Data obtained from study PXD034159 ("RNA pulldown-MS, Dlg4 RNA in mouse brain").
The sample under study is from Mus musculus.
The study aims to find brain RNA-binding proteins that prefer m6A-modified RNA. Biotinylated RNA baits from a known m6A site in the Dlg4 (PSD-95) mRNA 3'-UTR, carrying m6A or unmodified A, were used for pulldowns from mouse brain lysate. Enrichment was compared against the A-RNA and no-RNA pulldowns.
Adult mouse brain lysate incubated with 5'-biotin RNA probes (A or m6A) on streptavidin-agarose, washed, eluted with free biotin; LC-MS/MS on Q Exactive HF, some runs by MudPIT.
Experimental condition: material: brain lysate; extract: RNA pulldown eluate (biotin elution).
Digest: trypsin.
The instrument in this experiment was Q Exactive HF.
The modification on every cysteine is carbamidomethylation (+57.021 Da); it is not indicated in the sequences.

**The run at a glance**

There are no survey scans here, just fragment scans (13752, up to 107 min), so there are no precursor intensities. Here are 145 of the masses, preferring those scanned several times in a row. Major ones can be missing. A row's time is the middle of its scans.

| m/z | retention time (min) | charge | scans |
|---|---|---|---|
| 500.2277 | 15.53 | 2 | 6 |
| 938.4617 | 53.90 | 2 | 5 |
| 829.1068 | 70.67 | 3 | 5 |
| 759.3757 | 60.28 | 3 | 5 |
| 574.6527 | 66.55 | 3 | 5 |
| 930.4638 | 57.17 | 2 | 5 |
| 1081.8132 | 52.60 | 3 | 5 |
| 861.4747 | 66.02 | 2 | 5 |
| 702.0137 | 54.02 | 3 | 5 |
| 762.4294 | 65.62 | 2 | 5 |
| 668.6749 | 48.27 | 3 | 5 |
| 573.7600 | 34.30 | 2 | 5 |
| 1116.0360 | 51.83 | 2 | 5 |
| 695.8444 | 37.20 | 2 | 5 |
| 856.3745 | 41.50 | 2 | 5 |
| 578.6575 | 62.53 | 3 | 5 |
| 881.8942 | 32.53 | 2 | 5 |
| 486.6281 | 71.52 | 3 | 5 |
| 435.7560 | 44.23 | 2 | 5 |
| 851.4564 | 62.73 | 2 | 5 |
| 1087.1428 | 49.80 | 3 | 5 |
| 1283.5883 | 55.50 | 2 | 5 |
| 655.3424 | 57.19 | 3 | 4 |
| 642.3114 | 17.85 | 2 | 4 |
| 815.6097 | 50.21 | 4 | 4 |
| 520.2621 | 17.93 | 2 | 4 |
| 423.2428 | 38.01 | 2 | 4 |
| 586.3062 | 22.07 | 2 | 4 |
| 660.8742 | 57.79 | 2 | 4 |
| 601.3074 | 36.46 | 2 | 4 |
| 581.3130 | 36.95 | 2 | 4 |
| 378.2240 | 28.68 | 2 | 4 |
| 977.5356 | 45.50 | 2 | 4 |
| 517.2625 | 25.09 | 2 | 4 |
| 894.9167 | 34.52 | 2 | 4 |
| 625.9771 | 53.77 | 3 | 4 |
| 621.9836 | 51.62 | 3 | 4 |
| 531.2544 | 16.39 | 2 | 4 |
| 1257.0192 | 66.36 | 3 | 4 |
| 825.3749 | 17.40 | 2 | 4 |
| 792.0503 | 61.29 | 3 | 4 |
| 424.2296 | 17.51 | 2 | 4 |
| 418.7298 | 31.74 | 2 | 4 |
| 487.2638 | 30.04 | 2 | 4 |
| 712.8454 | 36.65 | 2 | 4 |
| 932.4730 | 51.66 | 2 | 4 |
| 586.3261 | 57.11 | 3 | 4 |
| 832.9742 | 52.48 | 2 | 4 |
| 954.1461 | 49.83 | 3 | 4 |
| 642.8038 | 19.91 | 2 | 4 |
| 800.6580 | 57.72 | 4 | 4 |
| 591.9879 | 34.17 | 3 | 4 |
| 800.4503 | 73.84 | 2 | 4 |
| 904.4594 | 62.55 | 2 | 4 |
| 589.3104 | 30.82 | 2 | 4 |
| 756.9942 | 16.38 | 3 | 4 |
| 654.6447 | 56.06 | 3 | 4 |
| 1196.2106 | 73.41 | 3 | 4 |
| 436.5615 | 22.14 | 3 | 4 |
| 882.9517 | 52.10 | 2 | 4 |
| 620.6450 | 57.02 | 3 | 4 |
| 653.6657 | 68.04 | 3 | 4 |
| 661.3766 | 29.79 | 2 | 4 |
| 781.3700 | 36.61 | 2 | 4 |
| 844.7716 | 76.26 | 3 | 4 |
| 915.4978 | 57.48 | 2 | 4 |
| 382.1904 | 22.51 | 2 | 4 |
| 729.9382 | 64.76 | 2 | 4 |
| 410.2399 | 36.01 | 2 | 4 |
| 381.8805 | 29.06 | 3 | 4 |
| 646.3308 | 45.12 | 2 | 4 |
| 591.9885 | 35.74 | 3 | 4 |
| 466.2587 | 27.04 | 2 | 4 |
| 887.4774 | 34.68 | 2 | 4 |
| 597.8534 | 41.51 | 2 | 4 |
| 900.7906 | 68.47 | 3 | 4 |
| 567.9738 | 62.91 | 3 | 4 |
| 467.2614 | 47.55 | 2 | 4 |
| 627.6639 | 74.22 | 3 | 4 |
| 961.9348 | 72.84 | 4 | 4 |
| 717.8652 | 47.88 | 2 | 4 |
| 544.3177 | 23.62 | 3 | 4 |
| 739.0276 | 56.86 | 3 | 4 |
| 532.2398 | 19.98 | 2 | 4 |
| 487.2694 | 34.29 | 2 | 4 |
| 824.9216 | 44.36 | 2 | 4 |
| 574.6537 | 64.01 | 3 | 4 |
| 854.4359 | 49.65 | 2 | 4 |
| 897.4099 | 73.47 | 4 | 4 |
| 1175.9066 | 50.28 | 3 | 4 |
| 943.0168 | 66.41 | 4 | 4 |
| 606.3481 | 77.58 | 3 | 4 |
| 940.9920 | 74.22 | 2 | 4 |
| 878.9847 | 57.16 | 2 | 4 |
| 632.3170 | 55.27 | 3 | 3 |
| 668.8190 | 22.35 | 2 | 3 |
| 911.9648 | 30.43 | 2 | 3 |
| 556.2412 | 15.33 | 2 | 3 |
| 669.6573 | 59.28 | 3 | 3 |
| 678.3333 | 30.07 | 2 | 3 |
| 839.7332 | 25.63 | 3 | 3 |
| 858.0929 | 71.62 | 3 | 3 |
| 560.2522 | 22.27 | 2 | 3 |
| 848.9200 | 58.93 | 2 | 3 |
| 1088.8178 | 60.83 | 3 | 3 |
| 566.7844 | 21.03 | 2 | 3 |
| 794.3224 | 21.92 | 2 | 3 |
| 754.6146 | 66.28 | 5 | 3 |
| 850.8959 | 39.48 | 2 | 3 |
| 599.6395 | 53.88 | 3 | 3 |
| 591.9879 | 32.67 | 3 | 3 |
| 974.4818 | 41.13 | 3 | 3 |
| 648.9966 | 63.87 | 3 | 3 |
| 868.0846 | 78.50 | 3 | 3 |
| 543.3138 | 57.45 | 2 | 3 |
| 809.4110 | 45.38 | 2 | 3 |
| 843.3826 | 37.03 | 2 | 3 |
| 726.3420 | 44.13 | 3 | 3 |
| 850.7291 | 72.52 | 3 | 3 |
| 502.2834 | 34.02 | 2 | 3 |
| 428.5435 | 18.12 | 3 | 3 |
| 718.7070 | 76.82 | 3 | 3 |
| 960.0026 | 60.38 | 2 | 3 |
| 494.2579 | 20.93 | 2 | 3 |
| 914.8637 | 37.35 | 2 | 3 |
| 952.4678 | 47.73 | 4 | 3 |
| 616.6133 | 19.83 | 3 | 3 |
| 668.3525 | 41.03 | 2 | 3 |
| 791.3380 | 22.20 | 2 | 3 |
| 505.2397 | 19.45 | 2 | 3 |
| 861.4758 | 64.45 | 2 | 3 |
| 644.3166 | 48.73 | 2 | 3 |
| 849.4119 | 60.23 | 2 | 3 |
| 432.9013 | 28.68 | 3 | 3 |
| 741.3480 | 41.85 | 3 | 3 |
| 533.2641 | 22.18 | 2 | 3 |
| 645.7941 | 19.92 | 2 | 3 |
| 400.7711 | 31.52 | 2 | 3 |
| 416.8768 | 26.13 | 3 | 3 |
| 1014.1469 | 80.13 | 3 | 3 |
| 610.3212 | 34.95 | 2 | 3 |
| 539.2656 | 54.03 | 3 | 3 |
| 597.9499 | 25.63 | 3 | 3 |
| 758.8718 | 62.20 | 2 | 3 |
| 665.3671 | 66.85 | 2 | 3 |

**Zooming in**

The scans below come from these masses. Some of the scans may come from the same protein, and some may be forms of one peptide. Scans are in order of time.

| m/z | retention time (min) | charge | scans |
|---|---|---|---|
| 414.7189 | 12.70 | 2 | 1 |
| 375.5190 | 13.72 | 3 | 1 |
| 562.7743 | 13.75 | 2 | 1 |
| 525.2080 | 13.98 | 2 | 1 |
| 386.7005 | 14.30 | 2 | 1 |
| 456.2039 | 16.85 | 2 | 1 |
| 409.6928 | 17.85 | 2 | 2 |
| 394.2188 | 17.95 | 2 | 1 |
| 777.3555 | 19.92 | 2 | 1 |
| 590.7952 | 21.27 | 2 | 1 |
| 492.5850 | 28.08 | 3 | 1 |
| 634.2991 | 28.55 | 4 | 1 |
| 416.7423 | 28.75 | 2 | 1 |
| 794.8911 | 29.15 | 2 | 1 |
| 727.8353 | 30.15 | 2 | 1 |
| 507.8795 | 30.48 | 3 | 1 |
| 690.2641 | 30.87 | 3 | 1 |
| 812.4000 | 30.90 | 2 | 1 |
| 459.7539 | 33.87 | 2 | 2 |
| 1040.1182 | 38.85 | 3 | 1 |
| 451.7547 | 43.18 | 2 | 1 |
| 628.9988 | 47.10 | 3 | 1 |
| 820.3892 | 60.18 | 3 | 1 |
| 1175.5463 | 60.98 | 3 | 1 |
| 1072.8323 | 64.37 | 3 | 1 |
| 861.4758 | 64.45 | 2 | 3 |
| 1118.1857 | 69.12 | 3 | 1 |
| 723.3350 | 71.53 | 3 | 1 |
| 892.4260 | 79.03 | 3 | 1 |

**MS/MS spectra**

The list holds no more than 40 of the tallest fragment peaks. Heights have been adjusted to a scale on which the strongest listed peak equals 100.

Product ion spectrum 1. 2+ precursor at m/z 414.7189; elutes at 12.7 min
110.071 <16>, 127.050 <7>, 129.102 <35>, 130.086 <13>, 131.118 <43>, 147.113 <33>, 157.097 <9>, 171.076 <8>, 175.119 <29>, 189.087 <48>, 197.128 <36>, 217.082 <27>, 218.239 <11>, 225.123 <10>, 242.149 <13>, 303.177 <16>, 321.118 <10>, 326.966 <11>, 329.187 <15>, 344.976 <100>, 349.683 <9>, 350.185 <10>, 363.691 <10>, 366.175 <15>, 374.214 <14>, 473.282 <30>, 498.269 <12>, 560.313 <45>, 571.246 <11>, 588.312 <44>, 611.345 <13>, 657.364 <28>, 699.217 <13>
Likeliest peptide: GNPSVAGAR
ID confidence: 0.99
Close rivals: n/a
Fragment ions: 560.313 y6, 473.282 y5, 175.119 y1, 657.364 y7, 303.177 y3, 329.187 y7++, 374.214 y4

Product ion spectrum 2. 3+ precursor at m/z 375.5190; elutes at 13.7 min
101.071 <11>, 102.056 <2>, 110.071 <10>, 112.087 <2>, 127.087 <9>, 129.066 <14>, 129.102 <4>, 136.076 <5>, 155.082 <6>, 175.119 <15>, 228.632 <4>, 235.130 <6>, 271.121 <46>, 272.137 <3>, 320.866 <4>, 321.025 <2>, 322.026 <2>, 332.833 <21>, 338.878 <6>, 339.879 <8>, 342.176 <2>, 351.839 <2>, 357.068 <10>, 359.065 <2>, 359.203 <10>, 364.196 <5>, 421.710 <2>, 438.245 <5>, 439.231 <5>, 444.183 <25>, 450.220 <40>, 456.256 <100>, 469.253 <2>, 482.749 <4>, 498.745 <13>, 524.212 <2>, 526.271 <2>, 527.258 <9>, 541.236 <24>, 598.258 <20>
Likeliest peptide: AGPGDRDPPSR
ID confidence: 0.99
Close rivals: n/a
Fragment ions: 456.256 y4, 450.220 y8++, 444.183 int(GDRD), 541.236 int(PGDRD), 332.833 y9+++, 175.119 y1, 129.066 b2, 498.745 y9++, 101.071 a2, 359.203 y3, 127.087 int(GP-CO), 527.258 y10++, 155.082 int(GP), 364.196 y6++, 438.245 y4-H2O, 439.231 y4-NH3, 228.632 y4++, 272.137 int(DR), 112.087 imm R-NH3, 421.710 y7++, 342.176 y3-NH3, 351.839 y10+++

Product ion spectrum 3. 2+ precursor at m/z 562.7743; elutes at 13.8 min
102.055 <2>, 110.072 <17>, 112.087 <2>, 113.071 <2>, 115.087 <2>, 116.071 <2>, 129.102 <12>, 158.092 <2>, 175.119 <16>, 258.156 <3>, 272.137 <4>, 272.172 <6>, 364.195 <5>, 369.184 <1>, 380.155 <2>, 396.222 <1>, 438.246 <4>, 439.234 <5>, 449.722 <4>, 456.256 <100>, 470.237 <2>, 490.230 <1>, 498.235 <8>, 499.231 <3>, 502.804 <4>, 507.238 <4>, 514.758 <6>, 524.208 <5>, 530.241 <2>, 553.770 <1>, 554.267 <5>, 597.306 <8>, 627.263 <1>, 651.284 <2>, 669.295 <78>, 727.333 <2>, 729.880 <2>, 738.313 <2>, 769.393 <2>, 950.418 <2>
The same neutral mass as scan 2, at another charge and at about the same time. Recurring here: scan 2's y1, y4 and y6++.
Likeliest peptide: AGPGDRDPPSR
ID confidence: 0.90
Close rivals: n/a
Fragment ions: 456.256 y4, 669.295 b7, 175.119 y1, 364.195 y6++, 439.234 y4-NH3, 554.267 b6, 438.246 y4-H2O, 272.137 int(DR), 112.087 imm R-NH3, 158.092 y1-NH3, 380.155 b5-H2O, 651.284 b7-H2O, 490.230 y9-NH3++, 553.770 p-H2O++, 369.184 int(RDP)

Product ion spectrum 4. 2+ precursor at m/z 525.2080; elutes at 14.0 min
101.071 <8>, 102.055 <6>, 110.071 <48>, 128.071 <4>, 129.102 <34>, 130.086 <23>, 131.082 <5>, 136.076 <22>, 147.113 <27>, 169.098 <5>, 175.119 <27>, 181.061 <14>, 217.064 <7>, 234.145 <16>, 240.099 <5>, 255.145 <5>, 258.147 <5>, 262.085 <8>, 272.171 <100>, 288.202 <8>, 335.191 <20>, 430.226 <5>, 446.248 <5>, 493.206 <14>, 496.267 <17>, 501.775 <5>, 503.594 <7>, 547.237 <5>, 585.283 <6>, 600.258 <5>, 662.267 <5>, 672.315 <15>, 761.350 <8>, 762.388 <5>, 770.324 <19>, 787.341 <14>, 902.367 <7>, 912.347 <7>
Likeliest peptide: M[Oxidation]DDSSYTSK
ID confidence: 0.99
Close rivals: n/a
Fragment ions: 129.102 y1-H2O, 147.113 y1, 130.086 y1-NH3, 136.076 imm Y, 335.191 y3, 234.145 y2, 672.315 y6, 493.206 p-CH4SO++, 787.341 y7, 902.367 y8, 585.283 y5

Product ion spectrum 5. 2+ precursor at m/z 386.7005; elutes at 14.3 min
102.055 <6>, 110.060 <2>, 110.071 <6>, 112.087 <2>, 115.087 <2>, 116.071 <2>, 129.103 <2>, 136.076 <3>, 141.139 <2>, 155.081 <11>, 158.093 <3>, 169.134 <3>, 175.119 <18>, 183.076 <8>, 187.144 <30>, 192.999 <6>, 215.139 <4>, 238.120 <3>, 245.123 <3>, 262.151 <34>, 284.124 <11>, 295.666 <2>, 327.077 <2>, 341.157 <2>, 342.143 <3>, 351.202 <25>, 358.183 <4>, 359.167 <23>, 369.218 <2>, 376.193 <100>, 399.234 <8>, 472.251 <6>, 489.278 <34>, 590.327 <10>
Likeliest peptide: DPAINSR
ID confidence: 0.95
Close rivals: n/a
Fragment ions: 376.193 y3, 489.278 y4, 262.151 y2, 359.167 y3-NH3, 175.119 y1, 284.124 b3, 472.251 y4-NH3, 358.183 y3-H2O, 245.123 y2-NH3, 158.093 y1-NH3, 112.087 imm R-NH3

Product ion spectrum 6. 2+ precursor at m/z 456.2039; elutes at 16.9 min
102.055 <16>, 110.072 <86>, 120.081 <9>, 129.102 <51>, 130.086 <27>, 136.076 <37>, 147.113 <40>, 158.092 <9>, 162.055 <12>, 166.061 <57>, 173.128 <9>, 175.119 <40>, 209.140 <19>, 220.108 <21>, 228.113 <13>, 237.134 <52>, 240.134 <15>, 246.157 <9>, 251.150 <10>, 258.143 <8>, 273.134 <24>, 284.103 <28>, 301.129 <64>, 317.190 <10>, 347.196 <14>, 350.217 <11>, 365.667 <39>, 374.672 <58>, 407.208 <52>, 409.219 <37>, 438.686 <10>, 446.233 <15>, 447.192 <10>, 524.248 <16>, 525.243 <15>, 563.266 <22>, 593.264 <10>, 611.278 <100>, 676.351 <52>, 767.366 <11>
Likeliest peptide: YHSDFSR
ID confidence: 0.99
Close rivals: n/a
Fragment ions: 611.278 y5, 110.072 imm H, 301.129 b2, 374.672 y6++, 175.119 y1, 365.667 y6-H2O++, 409.219 y3, 136.076 imm Y, 273.134 a2, 524.248 y4, 593.264 y5-H2O, 158.092 y1-NH3, 120.081 imm F

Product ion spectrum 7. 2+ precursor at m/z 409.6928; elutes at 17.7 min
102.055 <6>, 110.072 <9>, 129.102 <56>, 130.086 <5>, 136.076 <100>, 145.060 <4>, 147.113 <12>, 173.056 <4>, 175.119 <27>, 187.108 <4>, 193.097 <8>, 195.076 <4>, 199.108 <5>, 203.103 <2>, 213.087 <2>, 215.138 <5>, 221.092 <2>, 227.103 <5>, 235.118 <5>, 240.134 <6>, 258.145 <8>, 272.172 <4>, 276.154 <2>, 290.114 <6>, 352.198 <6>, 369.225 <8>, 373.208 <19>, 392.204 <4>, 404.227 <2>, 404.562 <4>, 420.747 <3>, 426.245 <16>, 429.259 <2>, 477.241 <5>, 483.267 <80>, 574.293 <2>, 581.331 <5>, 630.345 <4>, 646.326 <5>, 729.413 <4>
Likeliest peptide: DGYGGPPR
ID confidence: 0.99
Close rivals: n/a
Fragment ions: 136.076 imm Y, 483.267 y5, 175.119 y1, 426.245 y4, 369.225 y3, 193.097 int(GY-CO), 352.198 y3-NH3, 646.326 y6, 145.060 a2, 173.056 b2, 272.172 y2, 221.092 int(GY)

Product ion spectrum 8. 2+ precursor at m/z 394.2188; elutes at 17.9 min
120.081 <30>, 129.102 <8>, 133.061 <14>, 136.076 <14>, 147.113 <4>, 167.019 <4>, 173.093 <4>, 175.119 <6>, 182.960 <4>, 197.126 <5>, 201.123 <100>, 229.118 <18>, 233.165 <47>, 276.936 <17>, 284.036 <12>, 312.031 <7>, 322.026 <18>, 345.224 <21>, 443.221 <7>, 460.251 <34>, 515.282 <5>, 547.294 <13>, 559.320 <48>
Likeliest peptide: DIVN[Deamidated]GLR
ID confidence: 0.98
Close rivals: n/a
Fragment ions: 201.123 a2, 559.320 y5, 460.251 y4, 345.224 y3, 229.118 b2, 175.119 y1

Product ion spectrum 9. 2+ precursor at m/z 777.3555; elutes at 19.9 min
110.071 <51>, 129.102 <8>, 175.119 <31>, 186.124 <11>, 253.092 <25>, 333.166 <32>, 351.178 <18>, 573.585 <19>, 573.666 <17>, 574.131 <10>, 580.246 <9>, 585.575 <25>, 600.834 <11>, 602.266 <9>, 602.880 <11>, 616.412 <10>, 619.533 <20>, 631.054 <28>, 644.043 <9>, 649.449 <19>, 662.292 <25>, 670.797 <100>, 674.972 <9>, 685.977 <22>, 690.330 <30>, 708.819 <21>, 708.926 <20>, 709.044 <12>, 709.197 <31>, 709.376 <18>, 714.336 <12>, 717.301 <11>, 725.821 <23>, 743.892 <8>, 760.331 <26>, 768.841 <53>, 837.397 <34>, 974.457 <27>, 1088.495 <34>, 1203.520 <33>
Likeliest peptide: NVHDNHFCAVNAR
ID confidence: 0.99
Close rivals: n/a
Fragment ions: 670.797 y11++, 768.841 p-NH3++, 110.071 imm H, 837.397 y7, 1088.495 y9, 1203.520 y10, 333.166 b3-H2O, 175.119 y1, 690.330 y6, 974.457 y8, 253.092 int(HD), 662.292 y11-NH3++, 351.178 b3, 186.124 a2, 717.301 b6, 602.266 y10++, 580.246 b5

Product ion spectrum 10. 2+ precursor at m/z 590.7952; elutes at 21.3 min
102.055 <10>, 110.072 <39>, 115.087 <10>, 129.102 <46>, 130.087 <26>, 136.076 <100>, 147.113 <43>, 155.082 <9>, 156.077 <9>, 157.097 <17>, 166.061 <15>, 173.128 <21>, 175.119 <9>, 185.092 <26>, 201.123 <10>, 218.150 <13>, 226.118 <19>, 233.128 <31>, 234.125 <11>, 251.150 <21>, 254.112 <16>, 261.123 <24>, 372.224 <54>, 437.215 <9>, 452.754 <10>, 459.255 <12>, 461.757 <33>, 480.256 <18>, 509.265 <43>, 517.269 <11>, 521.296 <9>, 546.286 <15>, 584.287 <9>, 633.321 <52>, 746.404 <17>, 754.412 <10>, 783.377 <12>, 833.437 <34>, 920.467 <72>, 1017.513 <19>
Likeliest peptide: YPSSISSSPQK
ID confidence: 0.99
Close rivals: n/a
Fragment ions: 136.076 imm Y, 920.467 y9, 372.224 y3, 633.321 y6, 129.102 y1-H2O, 147.113 y1, 509.265 y10++, 833.437 y8, 233.128 a2, 185.092 int(PS), 130.087 y1-NH3, 261.123 b2, 173.128 int(SI-CO), 1017.513 y10, 226.118 int(PQ), 157.097 int(PS-CO), 746.404 y7, 546.286 y5, 459.255 y4, 201.123 int(SI)

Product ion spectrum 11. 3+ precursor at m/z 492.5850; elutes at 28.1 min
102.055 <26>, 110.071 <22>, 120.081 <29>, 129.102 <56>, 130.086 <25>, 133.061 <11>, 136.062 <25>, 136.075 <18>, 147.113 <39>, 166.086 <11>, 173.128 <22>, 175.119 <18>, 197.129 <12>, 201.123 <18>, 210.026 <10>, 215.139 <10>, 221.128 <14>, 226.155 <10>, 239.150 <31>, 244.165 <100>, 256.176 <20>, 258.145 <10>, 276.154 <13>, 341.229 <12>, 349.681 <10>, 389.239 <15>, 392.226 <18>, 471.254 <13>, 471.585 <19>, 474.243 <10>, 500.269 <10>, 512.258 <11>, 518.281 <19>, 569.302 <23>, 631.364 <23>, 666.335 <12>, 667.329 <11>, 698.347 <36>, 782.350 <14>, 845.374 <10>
Likeliest peptide: VRPSEEM[Oxidation]IELEK
ID confidence: 0.99
Close rivals: n/a
Fragment ions: 129.102 y1-H2O, 147.113 y1, 698.347 b6, 239.150 b2-NH3, 102.055 imm E, 130.086 y1-NH3, 569.302 b5, 631.364 y5, 256.176 b2, 518.281 y4, 471.585 p-CH4SO+++ isotope, 389.239 y3, 276.154 y2, 471.254 p-CH4SO+++, 258.145 y2-H2O, 500.269 y4-H2O, 845.374 b7

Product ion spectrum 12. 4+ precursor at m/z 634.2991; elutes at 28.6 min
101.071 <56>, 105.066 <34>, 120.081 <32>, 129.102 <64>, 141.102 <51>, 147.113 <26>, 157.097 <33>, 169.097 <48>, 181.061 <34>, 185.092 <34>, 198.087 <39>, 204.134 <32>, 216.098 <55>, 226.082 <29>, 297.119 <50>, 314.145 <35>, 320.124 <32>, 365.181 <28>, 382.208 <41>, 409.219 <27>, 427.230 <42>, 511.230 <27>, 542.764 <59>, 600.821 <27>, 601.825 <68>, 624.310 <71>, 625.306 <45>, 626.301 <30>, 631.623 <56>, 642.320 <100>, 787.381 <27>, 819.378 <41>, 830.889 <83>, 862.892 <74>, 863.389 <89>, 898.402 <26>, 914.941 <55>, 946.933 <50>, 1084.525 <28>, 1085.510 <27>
Likeliest peptide: QNAISQPASGSTFSHHSM[Oxidation]VSM[Oxidation]LGK
ID confidence: 0.90
Close rivals: n/a
Fragment ions: 642.320 b6, 863.389 y16++ isotope, 830.889 y16-CH4SO++, 862.892 y16++, 624.310 b6-H2O, 129.102 y1-H2O, 631.623 y18+++, 101.071 a1, 914.941 y18-CH4SO++, 216.098 int(SQ), 141.102 int(PA-CO), 297.119 b3-NH3, 946.933 y18++, 169.097 int(PA), 427.230 b4, 819.378 y15++, 198.087 int(SQ-H2O), 314.145 b3, 204.134 y2, 120.081 imm F, 226.082 b2-NH3, 409.219 b4-H2O, 147.113 y1, 898.402 y17++

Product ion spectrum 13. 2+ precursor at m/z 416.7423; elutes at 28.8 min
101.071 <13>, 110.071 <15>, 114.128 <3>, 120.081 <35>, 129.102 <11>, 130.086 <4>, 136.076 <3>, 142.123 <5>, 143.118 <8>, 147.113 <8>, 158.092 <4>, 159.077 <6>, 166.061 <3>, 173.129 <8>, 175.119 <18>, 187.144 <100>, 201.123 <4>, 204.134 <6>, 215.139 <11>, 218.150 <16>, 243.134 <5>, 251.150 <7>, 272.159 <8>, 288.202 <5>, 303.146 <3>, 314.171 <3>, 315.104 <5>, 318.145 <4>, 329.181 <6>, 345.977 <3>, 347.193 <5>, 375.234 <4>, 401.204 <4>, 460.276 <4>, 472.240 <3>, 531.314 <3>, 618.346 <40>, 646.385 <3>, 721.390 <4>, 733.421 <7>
Likeliest peptide: TLGTDVVK
ID confidence: 0.90
Close rivals: n/a
Fragment ions: 187.144 a2, 618.346 y6, 215.139 b2, 129.102 y1-H2O, 147.113 y1, 272.159 b3, 159.077 int(GT), 460.276 y4, 130.086 y1-NH3, 314.171 int(DVV)

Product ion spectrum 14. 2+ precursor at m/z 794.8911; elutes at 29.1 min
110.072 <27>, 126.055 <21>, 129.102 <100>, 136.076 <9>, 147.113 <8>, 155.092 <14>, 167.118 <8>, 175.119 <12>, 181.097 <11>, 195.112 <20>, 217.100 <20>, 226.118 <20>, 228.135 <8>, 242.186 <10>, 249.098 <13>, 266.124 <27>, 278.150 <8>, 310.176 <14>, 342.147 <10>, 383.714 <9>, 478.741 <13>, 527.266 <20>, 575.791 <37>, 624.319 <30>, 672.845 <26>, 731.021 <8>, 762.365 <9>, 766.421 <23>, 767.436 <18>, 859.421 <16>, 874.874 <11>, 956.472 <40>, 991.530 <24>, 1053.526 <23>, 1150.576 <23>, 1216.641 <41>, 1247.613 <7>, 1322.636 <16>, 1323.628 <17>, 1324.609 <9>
Likeliest peptide: M[Oxidation]PPPPPPPPPEEYK
ID confidence: 0.99
Close rivals: n/a
Fragment ions: 129.102 y1-H2O, 956.472 y8, 575.791 y10++, 624.319 y11++, 672.845 y12++, 1053.526 y9, 217.100 a2, 527.266 y9++, 859.421 y7, 310.176 y2, 478.741 y8++, 181.097 b2-CH4SO, 342.147 b3, 136.076 imm Y, 762.365 y6, 147.113 y1, 278.150 b3-CH4SO

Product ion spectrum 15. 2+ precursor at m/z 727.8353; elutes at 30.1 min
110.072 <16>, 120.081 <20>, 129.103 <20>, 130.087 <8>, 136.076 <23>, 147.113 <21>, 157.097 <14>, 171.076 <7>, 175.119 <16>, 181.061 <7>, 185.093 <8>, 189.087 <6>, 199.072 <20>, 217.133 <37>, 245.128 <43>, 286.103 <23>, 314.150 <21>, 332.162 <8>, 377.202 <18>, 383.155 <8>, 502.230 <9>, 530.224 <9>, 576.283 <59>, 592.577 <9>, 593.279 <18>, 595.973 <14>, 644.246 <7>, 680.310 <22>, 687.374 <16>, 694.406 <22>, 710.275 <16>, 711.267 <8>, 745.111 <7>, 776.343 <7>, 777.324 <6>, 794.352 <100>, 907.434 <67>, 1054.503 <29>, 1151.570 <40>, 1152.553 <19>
Likeliest peptide: ESSPFINSTDTEK
ID confidence: 0.99
Close rivals: n/a
Fragment ions: 794.352 y7, 907.434 y8, 576.283 y10++, 245.128 int(PF), 1151.570 y10, 217.133 int(PF-CO), 1054.503 y9, 286.103 b3-H2O, 680.310 y6, 147.113 y1, 314.150 int(SPF-H2O), 129.103 y1-H2O, 199.072 b2-H2O, 120.081 imm F, 377.202 y3, 593.279 y5, 157.097 int(SP-CO), 530.224 b5-H2O, 383.155 b4-H2O, 185.093 int(SP), 332.162 int(SPF), 130.087 y1-NH3, 776.343 y7-H2O, 189.087 a2, 777.324 y7-NH3

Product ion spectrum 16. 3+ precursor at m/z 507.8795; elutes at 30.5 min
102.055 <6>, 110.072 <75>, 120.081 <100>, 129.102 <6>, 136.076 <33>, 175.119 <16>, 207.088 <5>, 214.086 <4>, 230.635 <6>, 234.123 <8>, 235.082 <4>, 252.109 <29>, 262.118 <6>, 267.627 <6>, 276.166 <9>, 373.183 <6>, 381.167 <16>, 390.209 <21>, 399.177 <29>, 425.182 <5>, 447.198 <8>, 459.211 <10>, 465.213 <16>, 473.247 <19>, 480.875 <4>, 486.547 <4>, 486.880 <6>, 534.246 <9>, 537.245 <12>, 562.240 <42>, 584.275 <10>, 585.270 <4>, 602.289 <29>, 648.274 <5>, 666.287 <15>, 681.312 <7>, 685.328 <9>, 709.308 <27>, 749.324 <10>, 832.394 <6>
Likeliest peptide: HNFYFM[Oxidation]EM[Oxidation]NTR
ID confidence: 0.99
Close rivals: n/a
Fragment ions: 120.081 imm F, 110.072 imm H, 562.240 b4, 136.076 imm Y, 399.177 b3, 602.289 y5-CH4SO, 252.109 b2, 709.308 b5, 390.209 y3, 473.247 y4-CH4SO, 175.119 y1, 381.167 b3-H2O, 666.287 y5, 537.245 y4, 749.324 y6-CH4SO, 534.246 a4, 276.166 y2, 234.123 int(NF-CO), 681.312 a5, 373.183 y3-NH3, 102.055 imm E, 262.118 int(NF), 486.880 p-CH4SO+++ isotope, 425.182 int(NFY), 648.274 y5-H2O, 235.082 b2-NH3, 486.547 p-CH4SO+++

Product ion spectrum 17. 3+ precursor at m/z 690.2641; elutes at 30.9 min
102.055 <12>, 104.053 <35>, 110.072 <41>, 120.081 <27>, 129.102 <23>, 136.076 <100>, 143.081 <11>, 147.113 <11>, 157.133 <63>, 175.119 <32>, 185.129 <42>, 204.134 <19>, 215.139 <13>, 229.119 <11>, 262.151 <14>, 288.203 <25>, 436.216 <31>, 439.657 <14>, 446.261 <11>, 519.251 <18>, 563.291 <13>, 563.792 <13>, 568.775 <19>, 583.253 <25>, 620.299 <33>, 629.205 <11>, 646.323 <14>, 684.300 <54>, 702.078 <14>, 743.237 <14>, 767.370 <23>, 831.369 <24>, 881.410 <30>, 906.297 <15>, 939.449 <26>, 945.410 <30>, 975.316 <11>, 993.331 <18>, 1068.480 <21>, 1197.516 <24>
Likeliest peptide: GGHM[Oxidation]DDGGYSMNFTM[Oxidation]SSSR
ID confidence: 0.99
Close rivals: n/a
Fragment ions: 136.076 imm Y, 684.300 y6, 110.072 imm H, 104.053 imm M, 620.299 y6-CH4SO, 175.119 y1, 436.216 y4, 881.410 y8-CH4SO, 945.410 y8, 120.081 imm F, 583.253 y5, 831.369 y7, 767.370 y7-CH4SO, 519.251 y5-CH4SO, 993.331 b10, 906.297 b9, 262.151 y2, 743.237 b8, 629.205 b6

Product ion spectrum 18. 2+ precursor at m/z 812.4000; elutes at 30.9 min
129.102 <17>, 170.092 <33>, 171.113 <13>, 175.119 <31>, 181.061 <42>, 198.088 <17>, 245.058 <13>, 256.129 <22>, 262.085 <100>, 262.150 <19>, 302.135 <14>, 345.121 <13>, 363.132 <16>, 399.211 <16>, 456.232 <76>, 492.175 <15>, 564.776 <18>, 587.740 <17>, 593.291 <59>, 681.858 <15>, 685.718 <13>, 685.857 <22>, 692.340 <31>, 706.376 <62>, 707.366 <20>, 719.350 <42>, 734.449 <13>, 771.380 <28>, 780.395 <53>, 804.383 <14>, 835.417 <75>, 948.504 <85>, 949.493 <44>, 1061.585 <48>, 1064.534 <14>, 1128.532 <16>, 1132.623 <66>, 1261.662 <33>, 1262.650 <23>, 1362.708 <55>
Likeliest peptide: NM[Oxidation]TEALLELHGHSR
ID confidence: 0.99
Close rivals: n/a
Fragment ions: 262.085 b2, 948.504 y8, 456.232 y4, 835.417 y7, 1132.623 y10, 706.376 y6, 593.291 y5, 1362.708 y12, 780.395 p-CH4SO++, 1061.585 y9, 1261.662 y11, 175.119 y1, 771.380 b7-H2O, 262.150 y2, 198.088 b2-CH4SO, 363.132 b3, 399.211 y3, 492.175 b4, 681.858 y12++, 302.135 int(TEA), 345.121 b3-H2O, 245.058 b2-NH3

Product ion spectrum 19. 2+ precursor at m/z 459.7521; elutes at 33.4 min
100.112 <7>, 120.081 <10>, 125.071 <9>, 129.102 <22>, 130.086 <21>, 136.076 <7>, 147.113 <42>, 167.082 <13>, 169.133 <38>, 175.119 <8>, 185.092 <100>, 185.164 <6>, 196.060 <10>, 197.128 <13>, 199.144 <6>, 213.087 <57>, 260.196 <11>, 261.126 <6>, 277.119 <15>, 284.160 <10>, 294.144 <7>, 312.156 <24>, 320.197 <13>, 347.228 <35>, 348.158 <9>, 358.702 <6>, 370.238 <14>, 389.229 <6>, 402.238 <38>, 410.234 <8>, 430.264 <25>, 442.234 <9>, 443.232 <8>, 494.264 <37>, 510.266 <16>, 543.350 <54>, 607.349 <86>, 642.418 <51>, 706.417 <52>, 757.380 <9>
Likeliest peptide: DPVLM[Oxidation]SLK
ID confidence: 0.99
Close rivals: n/a
Fragment ions: 185.092 a2, 607.349 y5, 213.087 b2, 543.350 y5-CH4SO, 706.417 y6, 642.418 y6-CH4SO, 147.113 y1, 169.133 int(PV-CO), 402.238 y7++, 494.264 y4, 347.228 y3, 430.264 y4-CH4SO, 312.156 b3, 129.102 y1-H2O, 130.086 y1-NH3, 370.238 y7-CH4SO++, 197.128 int(PV), 260.196 y2, 284.160 a3, 348.158 int(LM[Oxidation]S), 294.144 b3-H2O, 261.126 int(LM[Oxidation])

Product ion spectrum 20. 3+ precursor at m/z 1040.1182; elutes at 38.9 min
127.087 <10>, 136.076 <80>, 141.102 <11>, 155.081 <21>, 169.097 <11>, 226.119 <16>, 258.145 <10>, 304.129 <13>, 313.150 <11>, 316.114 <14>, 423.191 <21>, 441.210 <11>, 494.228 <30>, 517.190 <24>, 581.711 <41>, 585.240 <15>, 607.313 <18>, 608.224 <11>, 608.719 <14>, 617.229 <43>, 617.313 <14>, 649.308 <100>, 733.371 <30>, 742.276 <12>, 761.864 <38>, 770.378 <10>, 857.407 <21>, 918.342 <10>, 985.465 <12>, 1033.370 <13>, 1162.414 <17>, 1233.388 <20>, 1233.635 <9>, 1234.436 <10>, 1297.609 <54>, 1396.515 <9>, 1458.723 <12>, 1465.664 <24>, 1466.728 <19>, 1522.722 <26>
Likeliest peptide: NSMHVDM[Dioxidation]ADEAYSIGPAPSQQSYLAM[Oxidation]EK
ID confidence: 0.50
Close rivals: NSM[Dioxidation]HVDMADEAYSIGPAPSQQSYLAM[Oxidation]EK (0.35); other (0.15)
Fragment ions for the first candidate: 649.308 y11++, 136.076 imm Y, 1297.609 y11, 617.229 b11++, 581.711 b10++, 761.864 y14++, 494.228 y4, 1522.722 y14, 517.190 b9++, 857.407 y7, 423.191 y3, 155.081 int(GP), 607.313 y5, 1162.414 b10, 226.119 int(GPA), 617.313 y11-CH4SO++, 608.719 b11-NH3++, 316.114 int(ADE), 1033.370 b9, 1458.723 y14-CH4SO, 985.465 y8, 742.276 b13++, 608.224 b11-H2O++, 313.150 int(PSQ), 169.097 int(PA), 441.210 int(PSQQ), 141.102 int(PA-CO), 127.087 int(GP-CO), 770.378 y6, 918.342 b8, 258.145 y2-H2O, 1396.515 b12

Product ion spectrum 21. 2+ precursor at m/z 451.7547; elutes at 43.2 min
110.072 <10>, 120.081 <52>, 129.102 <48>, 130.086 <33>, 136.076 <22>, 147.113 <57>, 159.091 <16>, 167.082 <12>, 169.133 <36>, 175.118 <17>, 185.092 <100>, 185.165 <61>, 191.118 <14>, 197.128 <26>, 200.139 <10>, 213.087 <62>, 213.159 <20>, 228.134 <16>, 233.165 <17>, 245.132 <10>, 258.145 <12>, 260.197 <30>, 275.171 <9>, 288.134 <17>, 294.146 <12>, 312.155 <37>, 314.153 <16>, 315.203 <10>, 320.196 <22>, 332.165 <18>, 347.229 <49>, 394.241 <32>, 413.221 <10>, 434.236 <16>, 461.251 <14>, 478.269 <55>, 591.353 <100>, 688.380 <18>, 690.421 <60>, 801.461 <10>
Relative to scan 19, this peptide measures about 15.99 Da lighter. Shared peaks include that scan's b2, b3, y1, y2 and y3. Moved by the same mass, divided by the ion's charge: scan 19's y4 to 478.269, y5 to 591.353, y6 to 690.421, y7++ to 394.241.
Likeliest peptide: DPVLMSLK
ID confidence: 0.99
Close rivals: n/a
Fragment ions: 591.353 y5, 185.092 a2, 213.087 b2, 185.165 int(VL-CO), 690.421 y6, 147.113 y1, 478.269 y4, 347.229 y3, 129.102 y1-H2O, 312.155 b3, 169.133 int(PV-CO), 130.086 y1-NH3, 394.241 y7++, 260.197 y2, 197.128 int(PV), 213.159 int(VL), 332.165 int(LMS), 314.153 int(LMS-H2O), 294.146 b3-H2O, 245.132 int(LM)

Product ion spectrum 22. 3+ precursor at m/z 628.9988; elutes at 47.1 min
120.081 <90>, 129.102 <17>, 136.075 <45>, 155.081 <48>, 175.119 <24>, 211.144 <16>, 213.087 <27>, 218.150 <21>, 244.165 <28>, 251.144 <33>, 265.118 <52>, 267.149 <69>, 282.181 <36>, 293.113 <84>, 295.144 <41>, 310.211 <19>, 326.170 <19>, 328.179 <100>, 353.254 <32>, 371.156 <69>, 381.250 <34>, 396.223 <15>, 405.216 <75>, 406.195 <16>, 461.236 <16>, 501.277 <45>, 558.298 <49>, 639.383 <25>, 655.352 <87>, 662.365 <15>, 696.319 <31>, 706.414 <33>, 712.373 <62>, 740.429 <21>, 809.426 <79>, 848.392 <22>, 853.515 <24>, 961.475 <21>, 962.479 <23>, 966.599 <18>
Likeliest peptide: APLVPDIPSADPGPGPAASR
ID confidence: 0.90
Close rivals: n/a
Fragment ions: 328.179 y7++, 655.352 y7, 809.426 y9, 405.216 y9++, 371.156 int(PSAD), 712.373 y8, 558.298 y6, 155.081 int(PG), 501.277 y5, 282.181 b3, 381.250 b4, 706.414 b7, 251.144 y5++, 353.254 a4, 213.087 int(PD), 175.119 y1, 310.211 int(PLV), 326.170 int(PDI), 211.144 int(PL)
Probable second peptide in the scan: YEILTPNAIPK (2+), giving 244.165 y2, 293.113 b2, 406.195 b3, 639.383 y6, 740.429 y7, 853.515 y8, 966.599 y9

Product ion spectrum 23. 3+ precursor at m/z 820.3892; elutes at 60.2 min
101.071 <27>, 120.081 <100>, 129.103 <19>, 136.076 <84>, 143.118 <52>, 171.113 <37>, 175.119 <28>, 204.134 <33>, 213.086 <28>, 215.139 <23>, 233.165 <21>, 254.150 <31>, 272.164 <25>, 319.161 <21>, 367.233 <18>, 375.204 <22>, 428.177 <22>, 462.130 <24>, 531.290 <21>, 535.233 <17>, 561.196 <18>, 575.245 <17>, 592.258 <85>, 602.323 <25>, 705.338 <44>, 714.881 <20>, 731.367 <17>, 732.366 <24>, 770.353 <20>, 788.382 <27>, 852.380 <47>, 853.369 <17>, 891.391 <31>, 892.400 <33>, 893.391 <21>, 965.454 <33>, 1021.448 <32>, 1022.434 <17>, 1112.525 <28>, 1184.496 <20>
Likeliest peptide: AVTLEASFTPDSQFIM[Oxidation]IGSEDGK
ID confidence: 0.99
Close rivals: n/a
Fragment ions: 120.081 imm F, 592.258 y6, 143.118 a2, 852.380 y8, 705.338 y7, 171.113 b2, 965.454 y9, 204.134 y2, 254.150 b3-H2O, 1112.525 y10, 213.086 int(PD), 101.071 imm Q, 788.382 y8-CH4SO, 272.164 b3, 215.139 int(TL), 428.177 int(PDSQ), 319.161 y3, 770.353 y14++, 129.103 y1-H2O, 367.233 b4-H2O, 575.245 int(PDSQF), 535.233 y5
Probable second peptide in the scan: IFNIQLEDEGLYECEAENIR (3+), giving 175.119 y1, 375.204 b3, 531.290 y4, 602.323 y5, 731.367 y6

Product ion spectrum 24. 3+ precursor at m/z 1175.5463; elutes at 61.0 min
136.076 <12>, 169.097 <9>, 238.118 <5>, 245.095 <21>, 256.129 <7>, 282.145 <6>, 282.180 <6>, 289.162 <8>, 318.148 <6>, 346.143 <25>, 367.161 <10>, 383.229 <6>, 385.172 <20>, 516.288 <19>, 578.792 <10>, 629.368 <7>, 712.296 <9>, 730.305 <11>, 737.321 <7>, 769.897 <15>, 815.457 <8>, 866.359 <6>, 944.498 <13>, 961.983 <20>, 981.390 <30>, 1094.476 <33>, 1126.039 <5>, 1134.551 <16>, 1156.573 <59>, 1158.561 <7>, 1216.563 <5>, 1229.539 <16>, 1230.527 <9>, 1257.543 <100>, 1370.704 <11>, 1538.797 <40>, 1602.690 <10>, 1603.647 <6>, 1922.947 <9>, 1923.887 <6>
Likeliest peptide: RSDSYQEDIYPM[Oxidation]TPGTEPALTPDEWLGGINR
ID confidence: 0.90
Close rivals: n/a
Fragment ions: 1257.543 b10, 1156.573 y10, 1538.797 y14, 1094.476 b9, 981.390 b8, 346.143 int(PM[Oxidation]T), 245.095 int(PM[Oxidation]), 385.172 int(PGTE), 961.983 y18++, 516.288 y5, 1134.551 y21++, 1229.539 a10, 769.897 y14++, 944.498 y8, 136.076 imm Y, 1370.704 y12, 578.792 y10++, 1602.690 b13, 1922.947 y18, 169.097 int(PA), 289.162 y2, 815.457 y7, 629.368 y6, 256.129 int(TPG), 737.321 b6, 383.229 int(PALT), 282.180 int(PAL), 866.359 b7, 1126.039 y21-NH3++, 238.118 int(TPG-H2O)

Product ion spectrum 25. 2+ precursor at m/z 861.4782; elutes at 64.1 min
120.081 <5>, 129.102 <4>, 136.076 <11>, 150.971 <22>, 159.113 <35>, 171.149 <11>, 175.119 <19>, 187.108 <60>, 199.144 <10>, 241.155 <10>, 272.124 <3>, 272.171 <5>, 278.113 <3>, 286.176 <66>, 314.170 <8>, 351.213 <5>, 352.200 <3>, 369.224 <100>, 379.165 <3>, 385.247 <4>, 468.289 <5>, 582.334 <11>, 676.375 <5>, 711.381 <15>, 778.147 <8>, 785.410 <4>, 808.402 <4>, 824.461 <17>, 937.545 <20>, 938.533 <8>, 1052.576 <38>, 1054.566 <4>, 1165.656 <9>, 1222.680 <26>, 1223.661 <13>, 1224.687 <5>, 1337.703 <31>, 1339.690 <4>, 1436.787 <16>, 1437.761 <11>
Likeliest peptide: SVVVN[Deamidated]GIDLLENVPPR
ID confidence: 0.98
Close rivals: n/a
Fragment ions: 369.224 y3, 286.176 b3, 187.108 b2, 1052.576 y9, 159.113 a2, 1337.703 y12, 1222.680 y11, 937.545 y8, 175.119 y1, 824.461 y7, 1436.787 y13, 711.381 y6, 171.149 int(VV-CO), 582.334 y5, 199.144 int(VV), 1165.656 y10, 314.170 int(VVN[Deamidated]), 468.289 y4, 272.171 y2, 351.213 y3-H2O, 385.247 b4, 785.410 b8, 272.124 int(VN[Deamidated]G), 352.200 y3-NH3

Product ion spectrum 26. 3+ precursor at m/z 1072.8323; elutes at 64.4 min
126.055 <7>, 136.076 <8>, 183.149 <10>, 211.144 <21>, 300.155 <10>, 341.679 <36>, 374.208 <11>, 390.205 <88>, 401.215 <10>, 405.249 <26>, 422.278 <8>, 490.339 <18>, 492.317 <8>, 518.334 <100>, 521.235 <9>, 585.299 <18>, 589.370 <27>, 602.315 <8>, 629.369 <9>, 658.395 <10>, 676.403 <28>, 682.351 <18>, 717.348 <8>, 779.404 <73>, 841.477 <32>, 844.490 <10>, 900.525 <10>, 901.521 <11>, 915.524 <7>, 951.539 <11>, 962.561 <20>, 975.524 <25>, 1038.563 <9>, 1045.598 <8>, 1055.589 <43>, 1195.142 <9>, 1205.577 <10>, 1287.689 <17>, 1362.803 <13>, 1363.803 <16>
Likeliest peptide: EQQEDSSATSFSDLPLYLDDPVPPPSPER
ID confidence: 0.60
Close rivals: other (0.40)
Fragment ions: 390.205 y7++, 779.404 y7, 341.679 y6++, 975.524 y9, 585.299 y5, 682.351 y6, 374.208 int(PLY), 401.215 y3, 1205.577 y11, 136.076 imm Y, 717.348 int(PLYLDD), 602.315 int(PLYLD)

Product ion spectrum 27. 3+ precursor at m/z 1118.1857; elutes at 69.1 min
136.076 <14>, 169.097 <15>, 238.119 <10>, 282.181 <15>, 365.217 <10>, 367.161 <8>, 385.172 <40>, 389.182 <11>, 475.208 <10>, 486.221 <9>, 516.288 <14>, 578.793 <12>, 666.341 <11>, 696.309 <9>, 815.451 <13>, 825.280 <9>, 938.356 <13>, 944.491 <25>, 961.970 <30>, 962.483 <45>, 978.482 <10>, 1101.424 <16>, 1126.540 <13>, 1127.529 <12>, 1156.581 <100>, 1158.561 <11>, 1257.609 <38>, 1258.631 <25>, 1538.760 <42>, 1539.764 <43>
Compared with scan 24, the neutral mass is about 172.08 Da lighter. The peaks in common include scan 24's y5, y7, y8, y10, y10++ and y18++.
Likeliest peptide: SDSYQEDIYPMTPGTEPALTPDEWLGGINR
ID confidence: 0.90
Close rivals: n/a
Fragment ions: 1156.581 y10, 1539.764 y14 isotope, 1538.760 y14, 1257.609 y11, 961.970 y18++, 944.491 y8, 1101.424 b9, 169.097 int(PA), 516.288 y5, 136.076 imm Y, 938.356 b8, 1126.540 y21++, 815.451 y7, 578.793 y10++, 825.280 b7

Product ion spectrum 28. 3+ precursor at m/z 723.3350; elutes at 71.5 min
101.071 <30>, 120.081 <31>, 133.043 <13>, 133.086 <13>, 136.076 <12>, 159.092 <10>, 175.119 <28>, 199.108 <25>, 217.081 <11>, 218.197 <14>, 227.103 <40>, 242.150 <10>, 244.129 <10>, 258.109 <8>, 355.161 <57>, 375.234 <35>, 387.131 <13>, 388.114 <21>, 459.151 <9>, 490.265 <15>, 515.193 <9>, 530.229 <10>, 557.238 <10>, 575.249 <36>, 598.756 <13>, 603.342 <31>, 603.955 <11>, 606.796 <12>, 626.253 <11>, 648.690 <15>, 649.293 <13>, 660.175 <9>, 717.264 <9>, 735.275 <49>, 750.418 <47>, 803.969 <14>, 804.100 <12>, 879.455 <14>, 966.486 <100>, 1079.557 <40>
Likeliest peptide: QEM[Oxidation]AVCPEQLSEFLDSLR
ID confidence: 0.99
Close rivals: n/a
Fragment ions: 966.486 y8, 355.161 int(PEQ), 735.275 b6, 750.418 y6, 1079.557 y9, 227.103 int(PE), 575.249 b5, 375.234 y3, 120.081 imm F, 603.342 y5, 101.071 a1, 175.119 y1, 199.108 int(PE-CO), 388.114 b3-NH3, 490.265 y4, 879.455 y7, 133.043 imm C(cam), 387.131 b3-H2O, 217.081 int(SE), 557.238 b5-H2O, 242.150 int(QL), 515.193 int(CPEQ), 459.151 b4-NH3, 717.264 b6-H2O, 258.109 b2

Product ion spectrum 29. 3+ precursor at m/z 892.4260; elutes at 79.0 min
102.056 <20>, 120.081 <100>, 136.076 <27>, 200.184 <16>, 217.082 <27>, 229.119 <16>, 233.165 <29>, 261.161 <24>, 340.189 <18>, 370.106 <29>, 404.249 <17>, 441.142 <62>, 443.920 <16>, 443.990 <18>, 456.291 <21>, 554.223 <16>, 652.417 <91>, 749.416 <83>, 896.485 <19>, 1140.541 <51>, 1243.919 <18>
Likeliest peptide: ESETFSDSSPIEIIDEFPTFVSAK
ID confidence: 0.60
Close rivals: other (0.40)
Fragment ions: 120.081 imm F, 749.416 y7, 217.082 b2, 102.056 a1, 896.485 y8, 404.249 y4, 229.119 int(ID)

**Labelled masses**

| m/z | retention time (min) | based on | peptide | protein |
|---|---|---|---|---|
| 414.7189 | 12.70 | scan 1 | GNPSVAGAR | Map6d1 |
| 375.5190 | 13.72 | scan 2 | AGPGDRDPPSR | Fxr2 |
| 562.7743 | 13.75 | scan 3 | AGPGDRDPPSR | Fxr2 |
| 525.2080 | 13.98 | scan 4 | M[Oxidation]DDSSYTSK | Pakap |
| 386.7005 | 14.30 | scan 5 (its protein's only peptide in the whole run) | DPAINSR | CEFIP (rests on one peptide) |
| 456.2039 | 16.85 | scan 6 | YHSDFSR | Safb |
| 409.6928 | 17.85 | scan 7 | DGYGGPPR | Rbmx |
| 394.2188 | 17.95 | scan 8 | DIVN[Deamidated]GLR | Capzb |
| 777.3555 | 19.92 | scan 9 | NVHDNHFCAVNAR | Coro2b |
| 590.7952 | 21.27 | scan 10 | YPSSISSSPQK | Ubap2l |
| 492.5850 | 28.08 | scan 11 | VRPSEEM[Oxidation]IELEK | Pakap |
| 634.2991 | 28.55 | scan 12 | QNAISQPASGSTFSHHSM[Oxidation]VSM[Oxidation]LGK | Ubap2l |
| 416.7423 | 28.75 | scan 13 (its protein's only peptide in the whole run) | TLGTDVVK | Kif16b (rests on one peptide) |
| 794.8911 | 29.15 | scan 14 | M[Oxidation]PPPPPPPPPEEYK | Iqsec2 |
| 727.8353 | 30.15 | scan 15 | ESSPFINSTDTEK | Slc12a5 |
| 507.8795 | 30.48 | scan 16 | HNFYFM[Oxidation]EM[Oxidation]NTR | Mccc1 |
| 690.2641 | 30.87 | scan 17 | GGHM[Oxidation]DDGGYSMNFTM[Oxidation]SSSR | Rbmx |
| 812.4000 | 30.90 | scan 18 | NM[Oxidation]TEALLELHGHSR | Coro2b |
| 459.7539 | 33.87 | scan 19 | DPVLM[Oxidation]SLK | Coro2b |
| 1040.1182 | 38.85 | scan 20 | NSMHVDM[Dioxidation]ADEAYSIGPAPSQQSYLAM[Oxidation]EK (site uncertain) | Mccc1 |
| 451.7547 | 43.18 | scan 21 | DPVLMSLK | Coro2b |
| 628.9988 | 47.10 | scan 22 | APLVPDIPSADPGPGPAASR | Necab2 |
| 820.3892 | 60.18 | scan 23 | AVTLEASFTPDSQFIM[Oxidation]IGSEDGK | Wdr82 |
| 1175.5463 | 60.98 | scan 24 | RSDSYQEDIYPM[Oxidation]TPGTEPALTPDEWLGGINR | Coro2b |
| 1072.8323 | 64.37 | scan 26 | EQQEDSSATSFSDLPLYLDDPVPPPSPER (uncertain) | Iqsec2, if the peptide is right |
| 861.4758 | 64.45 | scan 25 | SVVVN[Deamidated]GIDLLENVPPR | Coro2b |
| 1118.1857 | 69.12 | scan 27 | SDSYQEDIYPMTPGTEPALTPDEWLGGINR | Coro2b |
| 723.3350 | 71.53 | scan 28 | QEM[Oxidation]AVCPEQLSEFLDSLR | Necab2 |
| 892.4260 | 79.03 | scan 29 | ESETFSDSSPIEIIDEFPTFVSAK (uncertain) | Rtn4, if the peptide is right |

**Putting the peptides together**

- Scans 4 and 11: 2 peptides of PALM2-AKAP2 fusion protein (Pakap, O54931). These scans cover residues 405-416 and 1040-1048 of its 1089 residues.
- Scans 7 and 17: 2 peptides of RNA-binding motif protein, X chromosome (Rbmx, Q9WV02). These scans cover residues 126-144 and 188-195 of its 391 residues.
- Scans 9, 18, 19, 21, 24, 25 and 27: 6 peptides of Coronin-2B (Coro2b, Q8BH44). These scans cover residues 39-51, 125-138, 360-398 and 418-433 of its 480 residues.
- Scans 10 and 12: 2 peptides of Ubiquitin-associated protein 2-like (Ubap2l, Q80X50). These scans cover residues 341-364 and 622-632 of its 1107 residues.
- Scans 16 and 20: 2 peptides of Methylcrotonoyl-CoA carboxylase subunit alpha, mitochondrial (Mccc1, Q99MR8). These scans cover residues 81-108 and 325-335 of its 717 residues.
- Scans 22 and 28: 2 peptides of N-terminal EF-hand calcium-binding protein 2 (Necab2, Q91ZP9). These scans cover residues 43-62 and 293-310 of its 389 residues.